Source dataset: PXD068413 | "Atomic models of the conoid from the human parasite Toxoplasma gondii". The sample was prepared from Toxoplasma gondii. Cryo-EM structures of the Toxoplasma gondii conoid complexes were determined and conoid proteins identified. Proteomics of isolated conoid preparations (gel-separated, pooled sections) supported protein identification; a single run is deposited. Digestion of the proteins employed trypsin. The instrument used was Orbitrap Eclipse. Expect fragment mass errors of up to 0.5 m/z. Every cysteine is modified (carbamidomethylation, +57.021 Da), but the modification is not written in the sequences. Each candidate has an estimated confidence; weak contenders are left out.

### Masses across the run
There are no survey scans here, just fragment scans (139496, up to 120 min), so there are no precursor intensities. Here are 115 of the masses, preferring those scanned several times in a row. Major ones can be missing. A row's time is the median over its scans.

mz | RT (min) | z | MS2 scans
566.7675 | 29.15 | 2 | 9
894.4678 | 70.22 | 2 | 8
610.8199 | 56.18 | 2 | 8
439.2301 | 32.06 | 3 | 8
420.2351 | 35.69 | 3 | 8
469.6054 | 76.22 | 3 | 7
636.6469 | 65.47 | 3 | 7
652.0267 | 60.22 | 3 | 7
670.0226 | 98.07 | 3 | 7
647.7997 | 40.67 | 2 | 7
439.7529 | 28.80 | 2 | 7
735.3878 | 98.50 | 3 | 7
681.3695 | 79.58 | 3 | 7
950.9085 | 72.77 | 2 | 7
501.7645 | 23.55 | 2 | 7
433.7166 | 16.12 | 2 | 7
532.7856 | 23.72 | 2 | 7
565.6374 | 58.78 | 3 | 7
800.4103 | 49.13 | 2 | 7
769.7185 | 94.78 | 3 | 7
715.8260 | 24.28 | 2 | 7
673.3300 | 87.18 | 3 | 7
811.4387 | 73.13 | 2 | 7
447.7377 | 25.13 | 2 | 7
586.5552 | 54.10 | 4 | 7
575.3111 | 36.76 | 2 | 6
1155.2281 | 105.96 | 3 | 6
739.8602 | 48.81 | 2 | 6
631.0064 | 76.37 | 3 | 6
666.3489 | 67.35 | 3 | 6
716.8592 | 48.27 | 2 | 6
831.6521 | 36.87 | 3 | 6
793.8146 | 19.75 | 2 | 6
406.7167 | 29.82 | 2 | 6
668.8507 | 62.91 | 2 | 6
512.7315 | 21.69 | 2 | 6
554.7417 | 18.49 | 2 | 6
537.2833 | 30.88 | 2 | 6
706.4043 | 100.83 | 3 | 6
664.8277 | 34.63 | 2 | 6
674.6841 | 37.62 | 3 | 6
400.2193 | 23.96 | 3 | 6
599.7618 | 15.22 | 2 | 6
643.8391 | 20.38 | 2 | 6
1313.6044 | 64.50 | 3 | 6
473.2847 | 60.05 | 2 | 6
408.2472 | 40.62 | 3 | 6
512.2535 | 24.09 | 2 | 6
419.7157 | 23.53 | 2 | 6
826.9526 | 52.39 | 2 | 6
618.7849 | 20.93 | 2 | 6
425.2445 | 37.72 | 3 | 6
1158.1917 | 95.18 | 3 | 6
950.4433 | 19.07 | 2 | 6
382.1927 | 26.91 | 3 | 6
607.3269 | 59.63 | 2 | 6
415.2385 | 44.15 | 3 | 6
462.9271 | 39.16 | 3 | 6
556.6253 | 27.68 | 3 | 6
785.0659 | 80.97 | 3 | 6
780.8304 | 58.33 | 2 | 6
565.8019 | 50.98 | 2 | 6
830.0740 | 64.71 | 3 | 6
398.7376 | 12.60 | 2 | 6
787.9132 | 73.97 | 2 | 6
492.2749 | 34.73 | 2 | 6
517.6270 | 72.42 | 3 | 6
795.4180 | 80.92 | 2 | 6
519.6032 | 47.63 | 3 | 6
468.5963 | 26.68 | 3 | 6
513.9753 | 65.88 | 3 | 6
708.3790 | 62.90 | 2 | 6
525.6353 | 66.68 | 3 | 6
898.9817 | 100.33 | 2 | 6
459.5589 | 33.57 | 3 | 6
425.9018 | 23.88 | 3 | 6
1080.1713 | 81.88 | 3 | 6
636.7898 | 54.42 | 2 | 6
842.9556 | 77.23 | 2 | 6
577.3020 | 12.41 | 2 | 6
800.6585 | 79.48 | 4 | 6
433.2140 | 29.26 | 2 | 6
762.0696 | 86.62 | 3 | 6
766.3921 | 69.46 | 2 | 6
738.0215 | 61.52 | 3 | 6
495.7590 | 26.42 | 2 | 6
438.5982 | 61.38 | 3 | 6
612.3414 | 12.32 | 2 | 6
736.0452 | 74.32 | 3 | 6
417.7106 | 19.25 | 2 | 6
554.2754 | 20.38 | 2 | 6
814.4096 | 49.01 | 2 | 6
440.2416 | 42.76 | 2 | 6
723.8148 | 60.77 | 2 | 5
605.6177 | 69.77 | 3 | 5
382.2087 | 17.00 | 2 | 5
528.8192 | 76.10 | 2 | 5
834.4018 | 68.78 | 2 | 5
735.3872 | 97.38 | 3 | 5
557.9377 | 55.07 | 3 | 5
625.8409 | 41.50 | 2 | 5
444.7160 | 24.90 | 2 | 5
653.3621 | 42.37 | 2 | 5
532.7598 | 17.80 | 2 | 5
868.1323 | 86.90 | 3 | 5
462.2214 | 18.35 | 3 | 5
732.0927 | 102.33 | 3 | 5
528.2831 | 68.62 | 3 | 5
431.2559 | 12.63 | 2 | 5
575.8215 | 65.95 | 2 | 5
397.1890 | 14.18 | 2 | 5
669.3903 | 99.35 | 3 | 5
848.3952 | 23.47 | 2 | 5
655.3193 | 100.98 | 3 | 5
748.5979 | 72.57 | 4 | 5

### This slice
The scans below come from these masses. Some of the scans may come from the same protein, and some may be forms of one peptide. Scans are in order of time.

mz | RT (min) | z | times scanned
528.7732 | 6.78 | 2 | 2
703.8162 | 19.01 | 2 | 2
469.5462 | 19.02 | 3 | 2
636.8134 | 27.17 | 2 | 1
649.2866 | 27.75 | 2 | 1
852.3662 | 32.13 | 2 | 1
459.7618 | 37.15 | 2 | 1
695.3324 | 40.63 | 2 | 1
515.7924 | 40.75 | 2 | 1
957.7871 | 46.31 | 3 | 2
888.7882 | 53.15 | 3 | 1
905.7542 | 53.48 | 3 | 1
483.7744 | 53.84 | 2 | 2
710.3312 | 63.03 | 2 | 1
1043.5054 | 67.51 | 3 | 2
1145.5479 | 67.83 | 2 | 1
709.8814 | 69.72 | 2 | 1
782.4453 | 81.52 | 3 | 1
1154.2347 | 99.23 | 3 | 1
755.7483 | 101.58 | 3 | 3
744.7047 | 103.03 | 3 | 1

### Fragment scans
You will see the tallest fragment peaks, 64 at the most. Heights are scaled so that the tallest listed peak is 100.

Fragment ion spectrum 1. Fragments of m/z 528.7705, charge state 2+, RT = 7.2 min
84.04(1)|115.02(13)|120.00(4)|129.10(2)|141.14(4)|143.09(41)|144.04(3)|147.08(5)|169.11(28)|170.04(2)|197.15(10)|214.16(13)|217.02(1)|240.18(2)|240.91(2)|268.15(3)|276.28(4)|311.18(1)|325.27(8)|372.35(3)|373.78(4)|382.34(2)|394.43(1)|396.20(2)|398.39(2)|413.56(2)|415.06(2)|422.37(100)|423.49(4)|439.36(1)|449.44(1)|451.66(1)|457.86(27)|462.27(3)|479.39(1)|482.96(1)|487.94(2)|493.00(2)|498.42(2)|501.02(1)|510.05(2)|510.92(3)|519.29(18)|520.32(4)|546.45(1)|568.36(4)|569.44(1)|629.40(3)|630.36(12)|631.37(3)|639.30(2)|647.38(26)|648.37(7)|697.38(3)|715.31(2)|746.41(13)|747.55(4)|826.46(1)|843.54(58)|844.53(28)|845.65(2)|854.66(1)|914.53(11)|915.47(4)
Peaks accounted for:
mz,ion
147.08,y1
276.28,y2
462.27,y4
519.29,y5
647.38,y6
746.41,y7
373.78,y7++
843.54,y8
422.37,y8++
914.53,y9
457.86,y9++
143.09,b2
214.16,b3
629.40,y6-H2O
630.36,y6-NH3
197.15,b3-NH3
115.02,a2
631.37,y6-NH3 13C
648.37,y6 13C
747.55,y7 13C
844.53,y8 13C
915.47,y9 13C
Hits:
1. AAAPVQGGEEK: 0.99
From: Uncharacterized protein (TGRH88_005090, A0A7J6KDA0)

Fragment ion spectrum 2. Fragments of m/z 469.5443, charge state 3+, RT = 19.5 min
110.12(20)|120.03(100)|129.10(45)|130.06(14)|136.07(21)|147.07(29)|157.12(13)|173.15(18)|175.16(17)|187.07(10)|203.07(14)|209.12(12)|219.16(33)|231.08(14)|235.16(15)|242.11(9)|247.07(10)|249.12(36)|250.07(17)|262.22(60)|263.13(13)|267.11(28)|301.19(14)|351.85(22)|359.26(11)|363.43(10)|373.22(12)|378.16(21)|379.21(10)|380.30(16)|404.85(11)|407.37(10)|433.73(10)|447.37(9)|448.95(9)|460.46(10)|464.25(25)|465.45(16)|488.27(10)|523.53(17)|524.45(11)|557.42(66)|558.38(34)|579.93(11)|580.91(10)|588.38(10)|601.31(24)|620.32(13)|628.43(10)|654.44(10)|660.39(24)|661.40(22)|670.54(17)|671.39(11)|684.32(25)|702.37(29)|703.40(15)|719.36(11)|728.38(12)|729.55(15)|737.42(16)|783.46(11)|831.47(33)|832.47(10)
Peaks accounted for:
mz,ion
175.16,y1
262.22,y2
464.25,y4
601.31,y5
702.37,y6
351.85,y6++
831.47,y7
523.53,y9++
654.44,y11++
157.12,y1-H2O
219.16,a2
110.12,Imm-H
120.03,Imm-F
703.40,y6 13C
832.47,y7 13C
Hits:
1. VFDDVETHSDSR: 0.99
From: Uncharacterized protein (TGRH88_005090, A0A7J6KDA0)

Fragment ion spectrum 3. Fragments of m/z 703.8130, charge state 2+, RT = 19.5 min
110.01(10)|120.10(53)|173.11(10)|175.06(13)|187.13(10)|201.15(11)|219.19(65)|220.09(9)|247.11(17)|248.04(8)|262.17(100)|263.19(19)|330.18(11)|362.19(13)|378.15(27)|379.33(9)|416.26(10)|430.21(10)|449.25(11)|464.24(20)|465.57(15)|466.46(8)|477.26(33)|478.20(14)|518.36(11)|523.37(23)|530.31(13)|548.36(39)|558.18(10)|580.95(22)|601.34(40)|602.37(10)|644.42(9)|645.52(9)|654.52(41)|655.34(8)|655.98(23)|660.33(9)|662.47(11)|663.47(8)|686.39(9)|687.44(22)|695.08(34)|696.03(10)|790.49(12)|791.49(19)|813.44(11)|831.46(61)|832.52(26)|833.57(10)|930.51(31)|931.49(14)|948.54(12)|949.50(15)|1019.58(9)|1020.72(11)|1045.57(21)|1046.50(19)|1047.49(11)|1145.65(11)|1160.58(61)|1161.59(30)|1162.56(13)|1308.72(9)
The same neutral mass as scan 2, in a different charge state and at about the same time. The peaks in common include scan 2's y1, y2, y4, y5, y7, y9++ and y11++.
Peaks accounted for:
mz,ion
175.06,y1
262.17,y2
464.24,y4
601.34,y5
831.46,y7
416.26,y7++
930.51,y8
1045.57,y9
523.37,y9++
1160.58,y10
580.95,y10++
654.52,y11++
247.11,b2
362.19,b3
477.26,b4
1145.65,b10
813.44,y7-H2O
687.44,b6-H2O
219.19,a2
449.25,a4
548.36,a5
695.08,precursor-H2O++
110.01,Imm-H
120.10,Imm-F
478.20,b4 13C
602.37,y5 13C
832.52,y7 13C
931.49,y8 13C
1161.59,y10 13C
Hits:
1. VFDDVETHSDSR: 0.99
From: Uncharacterized protein (TGRH88_005090, A0A7J6KDA0)

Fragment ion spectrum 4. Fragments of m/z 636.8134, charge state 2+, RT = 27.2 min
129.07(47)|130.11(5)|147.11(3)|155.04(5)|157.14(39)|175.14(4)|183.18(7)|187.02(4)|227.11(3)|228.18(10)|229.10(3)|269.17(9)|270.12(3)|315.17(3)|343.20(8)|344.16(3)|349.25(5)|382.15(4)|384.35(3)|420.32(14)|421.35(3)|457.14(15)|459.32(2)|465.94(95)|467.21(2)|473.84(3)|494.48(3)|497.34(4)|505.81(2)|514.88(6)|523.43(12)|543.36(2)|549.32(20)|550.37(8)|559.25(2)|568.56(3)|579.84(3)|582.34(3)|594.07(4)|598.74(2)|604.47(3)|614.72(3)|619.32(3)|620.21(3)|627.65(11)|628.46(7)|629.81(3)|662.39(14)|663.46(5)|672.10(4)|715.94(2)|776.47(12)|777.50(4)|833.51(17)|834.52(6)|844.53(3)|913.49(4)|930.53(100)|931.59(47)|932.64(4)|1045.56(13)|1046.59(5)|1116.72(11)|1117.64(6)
Peaks accounted for:
mz,ion
175.14,y1
349.25,y3
420.32,y4
549.32,y5
662.39,y6
776.47,y7
833.51,y8
930.53,y9
465.94,y9++
1045.56,y10
523.43,y10++
1116.72,y11
157.14,b2
228.18,b3
343.20,b4
497.34,b6
913.49,y9-NH3
129.07,a2
315.17,a4
627.65,precursor-H2O++
421.35,y4 13C
550.37,y5 13C
663.46,y6 13C
777.50,y7 13C
834.52,y8 13C
931.59,y9 13C
1046.59,y10 13C
1117.64,y11 13C
Hits:
1. GVADPGNLEASSR: 0.99
From: Uncharacterized protein (TGRH88_005090, A0A7J6KDA0)

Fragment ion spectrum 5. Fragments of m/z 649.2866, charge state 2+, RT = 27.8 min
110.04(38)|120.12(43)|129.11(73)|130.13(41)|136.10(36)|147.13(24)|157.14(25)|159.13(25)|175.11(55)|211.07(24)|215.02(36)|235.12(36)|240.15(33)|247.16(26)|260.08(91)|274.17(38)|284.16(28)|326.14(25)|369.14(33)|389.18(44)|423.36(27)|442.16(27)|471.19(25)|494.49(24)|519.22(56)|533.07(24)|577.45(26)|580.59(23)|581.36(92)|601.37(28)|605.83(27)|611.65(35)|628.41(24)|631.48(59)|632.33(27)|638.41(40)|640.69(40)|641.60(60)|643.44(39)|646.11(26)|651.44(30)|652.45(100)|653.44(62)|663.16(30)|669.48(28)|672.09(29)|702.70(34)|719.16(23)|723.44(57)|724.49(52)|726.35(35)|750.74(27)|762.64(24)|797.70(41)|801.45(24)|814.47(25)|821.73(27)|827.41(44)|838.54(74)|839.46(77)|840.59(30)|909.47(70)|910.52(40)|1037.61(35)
Peaks accounted for:
mz,ion
175.11,y1
581.36,y5
652.45,y6
723.44,y7
838.54,y8
909.47,y9
577.45,y11++
605.83,y12++
260.08,b3
389.18,b4
157.14,y1-H2O
442.16,b5-H2O
640.69,precursor-H2O++
120.12,Imm-F
910.52,y9 13C
Hits:
1. SGDEADAAFSATR: 0.99
From: RFTS domain-containing protein (TGME49_228120, S8GFS8)

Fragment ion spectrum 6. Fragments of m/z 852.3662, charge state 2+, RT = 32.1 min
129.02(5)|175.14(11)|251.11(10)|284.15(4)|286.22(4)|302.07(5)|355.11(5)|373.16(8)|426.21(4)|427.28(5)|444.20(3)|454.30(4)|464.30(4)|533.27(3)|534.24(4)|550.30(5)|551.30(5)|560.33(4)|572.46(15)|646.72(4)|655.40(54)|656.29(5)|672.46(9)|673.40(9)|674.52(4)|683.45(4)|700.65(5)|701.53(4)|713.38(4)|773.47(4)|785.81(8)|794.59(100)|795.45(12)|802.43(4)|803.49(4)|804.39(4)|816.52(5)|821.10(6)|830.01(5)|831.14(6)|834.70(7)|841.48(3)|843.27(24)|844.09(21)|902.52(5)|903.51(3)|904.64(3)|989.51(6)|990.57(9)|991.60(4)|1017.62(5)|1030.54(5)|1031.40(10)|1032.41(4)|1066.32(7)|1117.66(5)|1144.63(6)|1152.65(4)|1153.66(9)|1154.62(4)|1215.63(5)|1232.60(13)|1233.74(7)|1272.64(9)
Peaks accounted for:
mz,ion
572.46,y5
816.52,y7
1117.66,y10
1232.60,y11
302.07,b3
373.16,b4
773.47,b8
683.45,y6-H2O
1215.63,y11-NH3
284.15,b3-H2O
355.11,b4-H2O
454.30,b5-H2O
444.20,a5
843.27,precursor-H2O++
1233.74,y11 13C
Hits:
1. EGDAVDGEDDEPLTNK: 0.99
From: RFTS domain-containing protein (TGME49_228120, S8GFS8)

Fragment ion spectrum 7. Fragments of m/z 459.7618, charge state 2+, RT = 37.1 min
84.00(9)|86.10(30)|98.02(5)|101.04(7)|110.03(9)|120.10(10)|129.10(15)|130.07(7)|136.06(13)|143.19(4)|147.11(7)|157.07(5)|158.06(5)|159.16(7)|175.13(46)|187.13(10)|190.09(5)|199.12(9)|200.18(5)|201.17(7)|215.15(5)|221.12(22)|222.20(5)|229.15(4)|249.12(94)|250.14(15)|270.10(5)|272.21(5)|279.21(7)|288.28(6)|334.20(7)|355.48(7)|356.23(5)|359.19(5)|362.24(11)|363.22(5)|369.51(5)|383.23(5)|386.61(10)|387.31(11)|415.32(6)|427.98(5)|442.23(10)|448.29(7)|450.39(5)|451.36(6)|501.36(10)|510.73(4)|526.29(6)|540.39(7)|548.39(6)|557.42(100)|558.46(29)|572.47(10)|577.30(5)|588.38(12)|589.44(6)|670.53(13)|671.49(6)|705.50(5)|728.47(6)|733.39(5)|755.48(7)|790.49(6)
Peaks accounted for: nothing assigned
Hits: unknown

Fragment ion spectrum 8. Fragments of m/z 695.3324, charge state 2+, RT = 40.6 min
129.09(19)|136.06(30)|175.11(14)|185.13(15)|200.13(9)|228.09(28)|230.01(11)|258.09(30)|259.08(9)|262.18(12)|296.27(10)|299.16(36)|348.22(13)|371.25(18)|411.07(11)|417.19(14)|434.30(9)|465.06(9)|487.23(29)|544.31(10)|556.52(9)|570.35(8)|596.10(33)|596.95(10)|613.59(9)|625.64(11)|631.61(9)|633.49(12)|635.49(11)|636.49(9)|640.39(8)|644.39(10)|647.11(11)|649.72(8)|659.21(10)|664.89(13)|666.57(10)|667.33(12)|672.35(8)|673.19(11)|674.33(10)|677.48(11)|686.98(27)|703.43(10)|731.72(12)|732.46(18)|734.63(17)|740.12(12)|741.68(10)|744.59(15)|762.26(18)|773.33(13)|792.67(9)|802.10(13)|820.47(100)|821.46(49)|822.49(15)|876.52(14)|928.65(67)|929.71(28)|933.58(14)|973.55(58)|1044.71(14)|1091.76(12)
Peaks accounted for:
mz,ion
175.11,y1
262.18,y2
820.47,y8
933.58,y9
596.10,y11++
631.61,y12++
129.09,b2
200.13,b3
570.35,b6
667.33,b7
136.06,Imm-Y
821.46,y8 13C
Hits:
1. AGAPCIPGYGSPSR: 0.99
From: Transmembrane protein (TGME49_278030, S8GAL4)

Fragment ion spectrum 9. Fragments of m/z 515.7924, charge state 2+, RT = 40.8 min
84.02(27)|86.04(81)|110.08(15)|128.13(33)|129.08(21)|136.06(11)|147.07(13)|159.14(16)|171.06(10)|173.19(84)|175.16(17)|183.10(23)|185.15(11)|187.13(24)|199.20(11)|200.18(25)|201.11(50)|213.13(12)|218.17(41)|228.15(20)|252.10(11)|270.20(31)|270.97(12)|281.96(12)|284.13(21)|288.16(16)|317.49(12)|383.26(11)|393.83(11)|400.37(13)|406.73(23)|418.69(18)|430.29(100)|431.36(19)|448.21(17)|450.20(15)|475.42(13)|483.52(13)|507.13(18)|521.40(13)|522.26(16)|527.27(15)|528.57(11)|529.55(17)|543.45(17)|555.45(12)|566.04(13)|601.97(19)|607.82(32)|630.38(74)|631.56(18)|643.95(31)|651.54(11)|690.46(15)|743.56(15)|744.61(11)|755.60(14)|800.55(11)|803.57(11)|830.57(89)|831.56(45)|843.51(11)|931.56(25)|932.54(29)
Peaks accounted for:
mz,ion
147.07,y1
218.17,y2
430.29,y4
543.45,y5
630.38,y6
743.56,y7
830.57,y8
931.56,y9
201.11,b2
288.16,b3
200.18,y2-H2O
183.10,b2-H2O
270.20,b3-H2O
383.26,b4-H2O
173.19,a2
86.04,Imm-L/I
431.36,y4 13C
631.56,y6 13C
831.56,y8 13C
Hits:
1. VTSLSLPDAK: 0.99
From: Uncharacterized protein (TGRH88_005090, A0A7J6KDA0)

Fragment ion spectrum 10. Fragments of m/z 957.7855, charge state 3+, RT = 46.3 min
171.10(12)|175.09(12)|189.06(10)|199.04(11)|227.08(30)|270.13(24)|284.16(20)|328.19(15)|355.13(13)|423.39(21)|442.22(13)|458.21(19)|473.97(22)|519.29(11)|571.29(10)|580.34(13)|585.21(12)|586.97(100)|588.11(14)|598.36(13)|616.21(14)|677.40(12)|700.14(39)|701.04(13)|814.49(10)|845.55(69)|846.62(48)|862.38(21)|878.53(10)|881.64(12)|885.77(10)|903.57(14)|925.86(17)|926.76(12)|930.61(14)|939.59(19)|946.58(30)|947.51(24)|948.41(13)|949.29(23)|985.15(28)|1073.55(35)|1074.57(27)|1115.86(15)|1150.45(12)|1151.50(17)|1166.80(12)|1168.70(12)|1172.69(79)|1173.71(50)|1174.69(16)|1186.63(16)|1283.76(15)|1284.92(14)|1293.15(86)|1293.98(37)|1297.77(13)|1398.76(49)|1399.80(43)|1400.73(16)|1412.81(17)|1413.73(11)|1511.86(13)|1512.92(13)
Peaks accounted for:
mz,ion
175.09,y1
519.29,y4
677.40,y6
845.55,y8
423.39,y8++
946.58,y9
473.97,y9++
1172.69,y11
586.97,y11++
1398.76,y13
700.14,y13++
1511.86,y14
985.15,y19++
1115.86,y22++
1151.50,y23++
862.38,y26+++
189.06,b2
442.22,b5
571.29,b6
903.57,b10
171.10,b2-H2O
270.13,b3-H2O
1073.55,a12
1283.76,y12-H2O or y26-H2O++
846.62,y8 13C
1173.71,y11 13C
1399.80,y13 13C
1512.92,y14 13C
Hits:
1. TSVPGEASSSPTGSDLPEPETPASASEKR: 0.99
From: Uncharacterized protein (TGRH88_005090, A0A7J6KDA0)

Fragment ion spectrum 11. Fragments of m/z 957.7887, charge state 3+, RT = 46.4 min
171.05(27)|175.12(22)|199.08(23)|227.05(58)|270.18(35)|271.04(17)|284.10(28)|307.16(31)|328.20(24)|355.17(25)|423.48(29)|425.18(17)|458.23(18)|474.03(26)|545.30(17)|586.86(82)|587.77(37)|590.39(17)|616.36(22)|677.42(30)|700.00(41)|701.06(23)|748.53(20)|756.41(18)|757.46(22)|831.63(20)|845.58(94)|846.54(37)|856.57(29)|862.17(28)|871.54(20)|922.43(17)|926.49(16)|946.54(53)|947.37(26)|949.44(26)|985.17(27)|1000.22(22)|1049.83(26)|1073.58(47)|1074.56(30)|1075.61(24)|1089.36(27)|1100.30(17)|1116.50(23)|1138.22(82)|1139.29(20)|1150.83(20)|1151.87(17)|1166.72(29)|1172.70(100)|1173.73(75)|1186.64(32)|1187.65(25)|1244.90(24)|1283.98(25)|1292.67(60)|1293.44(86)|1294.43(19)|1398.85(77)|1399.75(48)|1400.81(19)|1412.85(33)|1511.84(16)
Same precursor as scan 10 and at about the same time. The peaks in common include scan 10's y9++, y11, y11++, y13, y13++, y14, y19++ and y26+++.
Peaks accounted for:
mz,ion
175.12,y1
590.39,y5
677.42,y6
748.53,y7
845.58,y8
423.48,y8++
946.54,y9
474.03,y9++
1075.61,y10
1172.70,y11
586.86,y11++
1398.85,y13
700.00,y13++
1511.84,y14
756.41,y14++
985.17,y19++
1292.67,y26++
862.17,y26+++
270.18,b3-H2O
1073.58,a12
846.54,y8 13C
947.37,y9 13C
1173.73,y11 13C
1399.75,y13 13C
Hits:
1. TSVPGEASSSPTGSDLPEPETPASASEKR: 0.99
From: Uncharacterized protein (TGRH88_005090, A0A7J6KDA0)

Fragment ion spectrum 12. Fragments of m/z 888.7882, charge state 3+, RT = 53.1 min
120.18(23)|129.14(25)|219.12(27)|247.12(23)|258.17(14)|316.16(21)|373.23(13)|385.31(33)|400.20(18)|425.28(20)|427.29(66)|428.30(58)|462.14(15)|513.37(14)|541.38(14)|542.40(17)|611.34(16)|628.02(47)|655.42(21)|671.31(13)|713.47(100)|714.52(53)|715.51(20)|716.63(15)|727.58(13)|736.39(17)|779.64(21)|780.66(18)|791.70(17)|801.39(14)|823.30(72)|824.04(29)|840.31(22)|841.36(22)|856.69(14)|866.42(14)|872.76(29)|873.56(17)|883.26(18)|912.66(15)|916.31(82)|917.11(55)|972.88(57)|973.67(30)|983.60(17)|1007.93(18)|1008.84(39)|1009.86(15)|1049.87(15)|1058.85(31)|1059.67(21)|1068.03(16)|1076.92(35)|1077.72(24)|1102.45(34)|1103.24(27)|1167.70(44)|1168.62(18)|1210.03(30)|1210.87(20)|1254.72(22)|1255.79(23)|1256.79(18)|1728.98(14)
Peaks accounted for:
mz,ion
713.47,y7
983.60,y10
1254.72,y13
628.02,y13++
671.31,y14++
779.64,y16++
823.30,y17++
872.76,y18++
916.31,y19++
611.34,y19+++
972.88,y20++
1007.93,y21++
1058.85,y22++
1102.45,y23++
1210.03,y25++
247.12,b2
462.14,b4
219.12,a2
316.16,b3-H2O or y3-NH3
841.36,y8 or b17++
912.66,y9 or b19++
120.18,Imm-F
714.52,y7 13C
Hits:
1. VFSQSTAISVSSESPSSAAKPPSVTGR: 0.99
From: Uncharacterized protein (TGRH88_005090, A0A7J6KDA0)

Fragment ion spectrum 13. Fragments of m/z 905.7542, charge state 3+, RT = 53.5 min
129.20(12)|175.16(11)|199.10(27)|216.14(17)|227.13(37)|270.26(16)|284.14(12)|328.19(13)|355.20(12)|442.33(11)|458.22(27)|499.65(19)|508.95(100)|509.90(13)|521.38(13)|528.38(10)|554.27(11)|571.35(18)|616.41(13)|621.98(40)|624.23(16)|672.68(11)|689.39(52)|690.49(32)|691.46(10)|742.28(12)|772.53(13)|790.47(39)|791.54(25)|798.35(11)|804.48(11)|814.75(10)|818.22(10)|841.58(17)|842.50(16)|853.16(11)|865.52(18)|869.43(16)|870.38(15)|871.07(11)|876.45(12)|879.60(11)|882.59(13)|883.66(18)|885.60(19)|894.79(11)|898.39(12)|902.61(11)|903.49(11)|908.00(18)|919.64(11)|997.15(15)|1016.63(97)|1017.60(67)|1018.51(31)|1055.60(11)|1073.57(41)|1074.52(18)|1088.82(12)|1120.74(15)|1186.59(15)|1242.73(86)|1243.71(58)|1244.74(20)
Compared with scan 10, this peptide measures about 156.09 Da lighter. Shared peaks include scan 10's b5, b6 and b10. Shifted by that mass, divided by the ion's charge: that scan's y6 to 521.38 (y5 here), y8 to 689.39 (y7 here), y9 to 790.47 (y8 here), y11 to 1016.63 (y10 here), y11++ to 508.95 (y10++ here).
Peaks accounted for:
mz,ion
521.38,y5
689.39,y7
790.47,y8
919.64,y9
1016.63,y10
508.95,y10++
1242.73,y12
621.98,y12++
442.33,b5
571.35,b6
903.49,b10
129.20,y1-H2O
270.26,b3-H2O
841.58,b18-H2O++
791.54,y8 13C
1017.60,y10 13C
1243.71,y12 13C
Hits:
1. TSVPGEASSSPTGSDLPEPETPASASEK: 0.90
From: Uncharacterized protein (TGRH88_005090, A0A7J6KDA0)

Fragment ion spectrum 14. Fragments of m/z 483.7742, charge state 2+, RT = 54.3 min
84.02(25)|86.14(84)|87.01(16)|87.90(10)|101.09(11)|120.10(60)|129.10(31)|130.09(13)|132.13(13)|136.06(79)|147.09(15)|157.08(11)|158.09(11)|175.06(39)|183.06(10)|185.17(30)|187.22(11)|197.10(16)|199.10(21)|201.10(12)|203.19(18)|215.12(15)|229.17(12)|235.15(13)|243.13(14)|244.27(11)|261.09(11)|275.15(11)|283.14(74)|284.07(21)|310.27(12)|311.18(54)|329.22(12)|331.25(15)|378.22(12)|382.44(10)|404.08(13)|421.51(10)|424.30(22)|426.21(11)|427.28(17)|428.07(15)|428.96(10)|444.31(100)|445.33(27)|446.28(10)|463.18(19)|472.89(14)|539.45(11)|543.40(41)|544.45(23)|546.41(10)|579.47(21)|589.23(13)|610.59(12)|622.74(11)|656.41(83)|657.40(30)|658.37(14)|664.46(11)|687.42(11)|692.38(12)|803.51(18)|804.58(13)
Peaks accounted for:
mz,ion
175.06,y1
444.31,y4
543.40,y5
656.41,y6
803.51,y7
311.18,b2
424.30,b3
158.09,y1-NH3
229.17,y2-NH3
427.28,y4-NH3
283.14,a2
86.14,Imm-L/I
120.10,Imm-F
445.33,y4 13C
657.40,y6 13C
Hits:
1. YFLVPTAR: 0.99
From: RFTS domain-containing protein (TGME49_228120, S8GFS8)

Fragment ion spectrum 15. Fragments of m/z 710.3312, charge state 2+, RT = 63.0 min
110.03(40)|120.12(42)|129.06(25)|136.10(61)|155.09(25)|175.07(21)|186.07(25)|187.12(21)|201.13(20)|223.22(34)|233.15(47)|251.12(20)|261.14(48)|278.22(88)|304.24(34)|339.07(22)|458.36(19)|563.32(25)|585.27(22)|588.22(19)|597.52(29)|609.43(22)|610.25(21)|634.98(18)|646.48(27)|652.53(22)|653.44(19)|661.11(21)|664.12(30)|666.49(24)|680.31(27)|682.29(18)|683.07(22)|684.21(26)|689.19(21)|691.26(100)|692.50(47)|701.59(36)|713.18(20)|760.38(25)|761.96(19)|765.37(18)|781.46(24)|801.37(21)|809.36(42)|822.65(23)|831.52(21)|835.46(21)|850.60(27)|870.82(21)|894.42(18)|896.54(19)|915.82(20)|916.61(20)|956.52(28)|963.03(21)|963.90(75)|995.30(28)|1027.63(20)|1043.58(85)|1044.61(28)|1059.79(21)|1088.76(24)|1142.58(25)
Peaks accounted for:
mz,ion
175.07,y1
304.24,y2
646.48,y5
809.36,y6
956.52,y7
1043.58,y8
1142.58,y9
278.22,b2
261.14,b2-NH3
701.59,precursor-H2O++
120.12,Imm-F
1044.61,y8 13C
Hits:
1. YNVSFYNIDER: 0.99
From: Transmembrane protein (TGME49_278030, S8GAL4)

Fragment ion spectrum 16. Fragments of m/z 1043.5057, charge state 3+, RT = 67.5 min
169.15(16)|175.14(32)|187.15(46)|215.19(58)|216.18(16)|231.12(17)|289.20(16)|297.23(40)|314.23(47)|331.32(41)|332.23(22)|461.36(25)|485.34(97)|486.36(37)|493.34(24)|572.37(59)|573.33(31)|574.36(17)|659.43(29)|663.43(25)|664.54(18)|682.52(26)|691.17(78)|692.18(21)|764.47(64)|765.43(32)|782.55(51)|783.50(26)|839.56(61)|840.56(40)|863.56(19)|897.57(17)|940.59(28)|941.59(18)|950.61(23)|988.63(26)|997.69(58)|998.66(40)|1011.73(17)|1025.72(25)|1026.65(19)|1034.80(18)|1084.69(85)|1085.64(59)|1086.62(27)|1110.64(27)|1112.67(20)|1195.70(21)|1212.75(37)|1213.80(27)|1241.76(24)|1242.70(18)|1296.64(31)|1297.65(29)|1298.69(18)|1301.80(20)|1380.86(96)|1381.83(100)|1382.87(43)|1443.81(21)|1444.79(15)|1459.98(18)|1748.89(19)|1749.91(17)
Peaks accounted for:
mz,ion
175.14,y1
289.20,y2
485.34,y4
572.37,y5
782.55,y7
839.56,y8
940.59,y9
997.69,y10
1084.69,y11
1212.75,y12
1380.86,y14
691.17,y14++
215.19,b2
314.23,b3
461.36,b4
897.57,b8
1025.72,b9
1112.67,b10
1241.76,b11
1443.81,b13
1748.89,b16
1195.70,y12-NH3
187.15,a2
486.36,y4 13C
783.50,y7 13C
840.56,y8 13C
941.59,y9 13C
998.66,y10 13C
1026.65,b9 13C
1085.64,y11 13C
1213.80,y12 13C
1381.83,y14 13C
1444.79,b13 13C
1749.91,b16 13C
Hits:
1. TLVFIADHQSESDM(ox)GTPAQSGTGPLSPVNR: 0.99
From: Uncharacterized protein (TGRH88_005090, A0A7J6KDA0)

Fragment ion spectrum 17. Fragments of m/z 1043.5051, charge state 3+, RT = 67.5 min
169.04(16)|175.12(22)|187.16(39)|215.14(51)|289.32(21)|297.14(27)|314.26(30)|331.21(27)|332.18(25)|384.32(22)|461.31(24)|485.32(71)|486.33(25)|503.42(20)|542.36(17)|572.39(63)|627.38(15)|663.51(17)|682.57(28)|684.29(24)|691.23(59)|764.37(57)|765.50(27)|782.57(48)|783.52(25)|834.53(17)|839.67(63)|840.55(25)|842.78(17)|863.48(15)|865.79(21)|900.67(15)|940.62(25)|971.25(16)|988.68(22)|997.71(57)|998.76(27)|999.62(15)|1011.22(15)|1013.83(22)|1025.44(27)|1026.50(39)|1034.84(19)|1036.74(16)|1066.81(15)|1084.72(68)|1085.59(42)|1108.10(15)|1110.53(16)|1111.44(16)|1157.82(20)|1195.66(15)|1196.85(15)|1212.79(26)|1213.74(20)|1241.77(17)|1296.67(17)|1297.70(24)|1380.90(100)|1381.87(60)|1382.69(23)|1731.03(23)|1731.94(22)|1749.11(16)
The same precursor as scan 16 and at about the same time. Shared peaks include that scan's y7, y8, y9, y10, y11, y12, y14 and y14++.
Peaks accounted for:
mz,ion
175.12,y1
289.32,y2
485.32,y4
572.39,y5
782.57,y7
839.67,y8
940.62,y9
997.71,y10
1084.72,y11
1212.79,y12
1380.90,y14
691.23,y14++
215.14,b2
314.26,b3
461.31,b4
1241.77,b11
1749.11,b16
1066.81,b20++
1195.66,y12-NH3
834.53,y17-H2O++
627.38,b6-H2O
187.16,a2
486.33,y4 13C
783.52,y7 13C
840.55,y8 13C
998.76,y10 13C
1085.59,y11 13C
1213.74,y12 13C
1381.87,y14 13C
Hits:
1. TLVFIADHQSESDM(ox)GTPAQSGTGPLSPVNR: 0.99
From: Uncharacterized protein (TGRH88_005090, A0A7J6KDA0)

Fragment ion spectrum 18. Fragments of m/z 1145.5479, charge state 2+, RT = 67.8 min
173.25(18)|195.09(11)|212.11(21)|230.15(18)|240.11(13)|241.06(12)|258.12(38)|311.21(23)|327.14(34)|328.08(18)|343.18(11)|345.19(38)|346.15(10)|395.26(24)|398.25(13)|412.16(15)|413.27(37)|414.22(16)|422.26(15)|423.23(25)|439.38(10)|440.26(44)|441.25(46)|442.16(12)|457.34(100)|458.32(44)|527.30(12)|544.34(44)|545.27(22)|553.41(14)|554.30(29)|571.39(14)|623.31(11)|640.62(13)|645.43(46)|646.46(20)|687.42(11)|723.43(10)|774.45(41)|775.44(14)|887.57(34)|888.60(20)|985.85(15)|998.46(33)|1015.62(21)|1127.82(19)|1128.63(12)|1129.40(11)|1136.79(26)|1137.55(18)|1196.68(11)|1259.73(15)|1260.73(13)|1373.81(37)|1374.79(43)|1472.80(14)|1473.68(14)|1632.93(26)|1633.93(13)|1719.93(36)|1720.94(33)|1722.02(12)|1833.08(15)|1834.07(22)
Peaks accounted for:
mz,ion
457.34,y4
544.34,y5
645.43,y6
774.45,y7
887.57,y8
1015.62,y9
1259.73,y11
1373.81,y12
687.42,y12++
1472.80,y13
1632.93,y14
1719.93,y15
1833.08,y16
258.12,b2
345.19,b3
571.39,b5
343.18,y3-NH3
439.38,y4-H2O
527.30,y5-NH3
240.11,b2-H2O
327.14,b3-H2O
440.26,b4-H2O
441.25,b4-NH3
553.41,b5-H2O
554.30,b5-NH3
230.15,a2
1136.79,precursor-H2O++
442.16,b4-NH3 13C
646.46,y6 13C
775.44,y7 13C
888.60,y8 13C
1260.73,y11 13C
1473.68,y13 13C
1633.93,y14 13C
1720.94,y15 13C
Hits:
1. QESILSCVNDEQLETSPNVK: 0.99
From: Uncharacterized protein (TGRH88_005090, A0A7J6KDA0)

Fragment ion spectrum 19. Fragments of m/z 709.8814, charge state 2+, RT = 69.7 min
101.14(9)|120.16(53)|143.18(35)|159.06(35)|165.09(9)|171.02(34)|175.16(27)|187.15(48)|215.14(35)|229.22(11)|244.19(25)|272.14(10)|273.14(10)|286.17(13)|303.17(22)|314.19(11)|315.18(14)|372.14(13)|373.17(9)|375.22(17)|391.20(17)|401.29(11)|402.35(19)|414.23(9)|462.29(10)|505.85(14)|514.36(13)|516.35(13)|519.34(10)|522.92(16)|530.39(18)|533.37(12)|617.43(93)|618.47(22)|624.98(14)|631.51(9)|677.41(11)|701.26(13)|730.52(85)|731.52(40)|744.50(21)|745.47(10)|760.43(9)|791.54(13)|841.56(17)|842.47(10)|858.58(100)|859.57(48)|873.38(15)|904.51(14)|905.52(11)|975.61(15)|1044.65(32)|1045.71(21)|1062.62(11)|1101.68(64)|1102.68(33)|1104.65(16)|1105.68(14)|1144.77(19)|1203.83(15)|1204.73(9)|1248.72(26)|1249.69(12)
Peaks accounted for:
mz,ion
175.16,y1
303.17,y2
402.35,y3
530.39,y4
617.43,y5
730.52,y6
858.58,y7
1044.65,y8
522.92,y8++
1101.68,y9
1248.72,y10
624.98,y10++
171.02,b2
375.22,b4
841.56,y7-NH3
143.18,a2
533.37,a5
701.26,precursor-H2O++
120.16,Imm-F
159.06,Imm-W
618.47,y5 13C
731.52,y6 13C
842.47,y7-NH3 13C
859.57,y7 13C
1045.71,y8 13C
1102.68,y9 13C
1249.69,y10 13C
Hits:
1. VAFGWQLSQVQR: 0.99
From: Uncharacterized protein (TGRH88_005090, A0A7J6KDA0)

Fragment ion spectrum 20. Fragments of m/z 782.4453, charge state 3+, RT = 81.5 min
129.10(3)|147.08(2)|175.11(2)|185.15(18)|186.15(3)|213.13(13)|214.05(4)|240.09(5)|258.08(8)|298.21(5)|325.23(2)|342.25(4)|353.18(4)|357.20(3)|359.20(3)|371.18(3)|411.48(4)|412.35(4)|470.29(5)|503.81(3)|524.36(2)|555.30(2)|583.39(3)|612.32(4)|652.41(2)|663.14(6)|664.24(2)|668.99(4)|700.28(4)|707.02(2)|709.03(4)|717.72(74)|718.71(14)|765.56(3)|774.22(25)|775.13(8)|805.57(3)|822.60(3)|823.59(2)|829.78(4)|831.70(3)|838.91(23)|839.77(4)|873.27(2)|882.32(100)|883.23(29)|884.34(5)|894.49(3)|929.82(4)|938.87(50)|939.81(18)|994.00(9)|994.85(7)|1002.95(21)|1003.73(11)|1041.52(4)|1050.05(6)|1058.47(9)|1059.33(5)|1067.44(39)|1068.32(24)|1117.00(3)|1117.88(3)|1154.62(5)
Peaks accounted for:
mz,ion
175.11,y1
612.32,y5
822.60,y7
717.72,y13++
774.22,y14++
838.91,y15++
882.32,y16++
938.87,y17++
1002.95,y18++
1067.44,y19++
213.13,b2
342.25,b3
470.29,b4
583.39,b5
524.36,y4-NH3
652.41,b6-H2O
185.15,a2
994.00,y18-H2O++ or y18-NH3++
1058.47,y19-H2O++ or y19-NH3++
Hits:
1. LVEQLSEIPNSEALPLAPLRR: 0.99
From: Uncharacterized protein (TGRH88_005090, A0A7J6KDA0)

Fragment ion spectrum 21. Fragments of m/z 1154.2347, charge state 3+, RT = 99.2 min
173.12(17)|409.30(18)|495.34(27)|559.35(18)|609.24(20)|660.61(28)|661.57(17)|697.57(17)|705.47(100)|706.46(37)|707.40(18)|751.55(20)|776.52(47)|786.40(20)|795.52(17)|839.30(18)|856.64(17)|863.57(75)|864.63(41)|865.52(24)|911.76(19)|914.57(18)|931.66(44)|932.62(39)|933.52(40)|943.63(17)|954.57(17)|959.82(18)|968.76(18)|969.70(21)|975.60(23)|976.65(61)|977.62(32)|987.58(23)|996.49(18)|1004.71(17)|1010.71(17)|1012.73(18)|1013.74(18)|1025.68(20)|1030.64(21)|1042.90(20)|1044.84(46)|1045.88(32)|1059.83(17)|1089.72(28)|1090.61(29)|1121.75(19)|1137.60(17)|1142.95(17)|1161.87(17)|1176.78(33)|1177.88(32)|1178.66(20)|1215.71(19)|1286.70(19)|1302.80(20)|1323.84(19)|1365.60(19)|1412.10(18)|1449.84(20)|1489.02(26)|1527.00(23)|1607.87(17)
Peaks accounted for:
mz,ion
495.34,y4
705.47,y6
776.52,y7
863.57,y8
976.65,y9
1089.72,y10
1176.78,y11
1323.84,y12
786.40,b8
1030.64,b10
1215.71,b12
1302.80,b13
1449.84,b14
1607.87,b16
968.76,b19++
795.52,b16-H2O++
706.46,y6 13C
864.63,y8 13C
977.62,y9 13C
Hits:
1. TSVGPSTRDEANSFSASQLDSFSLLSAPLSNFK: 0.99
From: Uncharacterized protein (TGRH88_005090, A0A7J6KDA0)

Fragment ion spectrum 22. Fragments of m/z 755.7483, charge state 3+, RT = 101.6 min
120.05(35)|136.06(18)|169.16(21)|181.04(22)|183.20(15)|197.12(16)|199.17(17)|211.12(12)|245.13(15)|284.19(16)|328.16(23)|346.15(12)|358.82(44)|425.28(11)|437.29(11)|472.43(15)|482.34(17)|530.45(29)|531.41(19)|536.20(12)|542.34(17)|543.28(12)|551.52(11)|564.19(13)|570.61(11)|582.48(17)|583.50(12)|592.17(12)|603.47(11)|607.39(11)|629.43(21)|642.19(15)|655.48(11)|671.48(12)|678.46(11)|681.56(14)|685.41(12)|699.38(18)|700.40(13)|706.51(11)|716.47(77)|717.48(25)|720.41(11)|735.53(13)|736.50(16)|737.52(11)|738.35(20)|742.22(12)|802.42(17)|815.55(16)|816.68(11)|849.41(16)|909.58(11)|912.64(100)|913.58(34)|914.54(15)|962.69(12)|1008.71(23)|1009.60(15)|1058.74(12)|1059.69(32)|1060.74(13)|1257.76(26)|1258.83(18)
Peaks accounted for:
mz,ion
472.43,y4
716.47,y6
358.82,y6++
815.55,y7
912.64,y8
1059.69,y9
530.45,y9++
1257.76,y11
629.43,y11++
735.53,y13++
699.38,b8
909.58,b10
1008.71,b11
169.16,b2-H2O
671.48,a8
120.05,Imm-F
717.48,y6 13C
816.68,y7 13C
913.58,y8 13C
1009.60,b11 13C
1060.74,y9 13C
1258.83,y11 13C
Hits:
1. VSSPVSAAPLVPTFPVPFAPER: 0.90
From: RFTS domain-containing protein (TGME49_228120, S8GFS8)

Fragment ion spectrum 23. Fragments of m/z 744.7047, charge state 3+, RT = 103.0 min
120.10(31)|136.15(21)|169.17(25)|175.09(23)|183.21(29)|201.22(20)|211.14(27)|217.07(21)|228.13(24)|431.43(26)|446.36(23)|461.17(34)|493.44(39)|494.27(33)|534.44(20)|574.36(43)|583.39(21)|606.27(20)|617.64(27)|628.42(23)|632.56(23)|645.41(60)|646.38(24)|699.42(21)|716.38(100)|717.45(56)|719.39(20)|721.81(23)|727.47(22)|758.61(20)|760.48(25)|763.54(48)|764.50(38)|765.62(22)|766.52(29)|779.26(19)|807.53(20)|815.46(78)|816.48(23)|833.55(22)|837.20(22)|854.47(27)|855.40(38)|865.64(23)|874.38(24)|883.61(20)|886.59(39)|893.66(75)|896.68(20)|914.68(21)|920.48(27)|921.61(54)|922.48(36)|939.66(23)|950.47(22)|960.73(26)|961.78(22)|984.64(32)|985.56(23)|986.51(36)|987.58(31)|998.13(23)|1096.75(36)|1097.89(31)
Peaks accounted for:
mz,ion
175.09,y1
446.36,y4
574.36,y5
645.41,y6
716.38,y7
815.46,y8
886.59,y9
1096.75,y11
217.07,b2
719.39,b6
950.47,b8
617.64,b11++
628.42,y6-NH3
699.42,y7-NH3
606.27,b5 or y12++
120.10,Imm-F
646.38,y6 13C
717.45,y7 13C
816.48,y8 13C
1097.89,y11 13C
Hits:
1. SEFELLCAADPLAVAAQEAAR: 0.99
From: RFTS domain-containing protein (TGME49_228120, S8GFS8)

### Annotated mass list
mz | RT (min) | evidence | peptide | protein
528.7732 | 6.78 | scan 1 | AAAPVQGGEEK | Uncharacterized protein (A0A7J6KDA0)
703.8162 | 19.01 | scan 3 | VFDDVETHSDSR | Uncharacterized protein (A0A7J6KDA0)
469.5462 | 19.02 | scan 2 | VFDDVETHSDSR | Uncharacterized protein (A0A7J6KDA0)
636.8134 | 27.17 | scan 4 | GVADPGNLEASSR | Uncharacterized protein (A0A7J6KDA0)
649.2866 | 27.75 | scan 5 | SGDEADAAFSATR | RFTS domain-containing protein (S8GFS8)
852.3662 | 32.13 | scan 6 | EGDAVDGEDDEPLTNK | RFTS domain-containing protein (S8GFS8)
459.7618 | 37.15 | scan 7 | not assigned | -
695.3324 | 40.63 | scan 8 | AGAPCIPGYGSPSR | Transmembrane protein (S8GAL4)
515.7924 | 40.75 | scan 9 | VTSLSLPDAK | Uncharacterized protein (A0A7J6KDA0)
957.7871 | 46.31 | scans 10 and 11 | TSVPGEASSSPTGSDLPEPETPASASEKR | Uncharacterized protein (A0A7J6KDA0)
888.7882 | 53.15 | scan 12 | VFSQSTAISVSSESPSSAAKPPSVTGR | Uncharacterized protein (A0A7J6KDA0)
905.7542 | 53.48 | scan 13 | TSVPGEASSSPTGSDLPEPETPASASEK | Uncharacterized protein (A0A7J6KDA0)
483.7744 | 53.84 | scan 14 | YFLVPTAR | RFTS domain-containing protein (S8GFS8)
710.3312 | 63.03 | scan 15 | YNVSFYNIDER | Transmembrane protein (S8GAL4)
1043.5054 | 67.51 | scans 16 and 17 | TLVFIADHQSESDM(ox)GTPAQSGTGPLSPVNR | Uncharacterized protein (A0A7J6KDA0)
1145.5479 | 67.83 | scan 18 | QESILSCVNDEQLETSPNVK | Uncharacterized protein (A0A7J6KDA0)
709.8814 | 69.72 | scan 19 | VAFGWQLSQVQR | Uncharacterized protein (A0A7J6KDA0)
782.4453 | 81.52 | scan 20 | LVEQLSEIPNSEALPLAPLRR | Uncharacterized protein (A0A7J6KDA0)
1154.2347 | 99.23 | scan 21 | TSVGPSTRDEANSFSASQLDSFSLLSAPLSNFK | Uncharacterized protein (A0A7J6KDA0)
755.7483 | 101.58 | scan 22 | VSSPVSAAPLVPTFPVPFAPER | RFTS domain-containing protein (S8GFS8)
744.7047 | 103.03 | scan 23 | SEFELLCAADPLAVAAQEAAR | RFTS domain-containing protein (S8GFS8)

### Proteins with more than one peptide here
- Scans 1, 2, 3, 4, 9, 10, 11, 12, 13, 16, 17, 18, 19, 20 and 21: 12 peptides of Uncharacterized protein (TGRH88_005090, A0A7J6KDA0). These scans cover residues 24-53, 63-74, 108-136, 145-154, 157-183, 212-255, 317-349 and 358-390 of its 1519 residues.
- Scans 5, 6, 14, 22 and 23: 5 peptides of RFTS domain-containing protein (TGME49_228120, S8GFS8). These scans cover residues 85-97, 197-218, 1050-1065, 2464-2471 and 3571-3591 of its 3945 residues.
- Scans 8 and 15: 2 peptides of Transmembrane protein (TGME49_278030, S8GAL4). These scans cover residues 884-894 and 1073-1086 of its 2219 residues.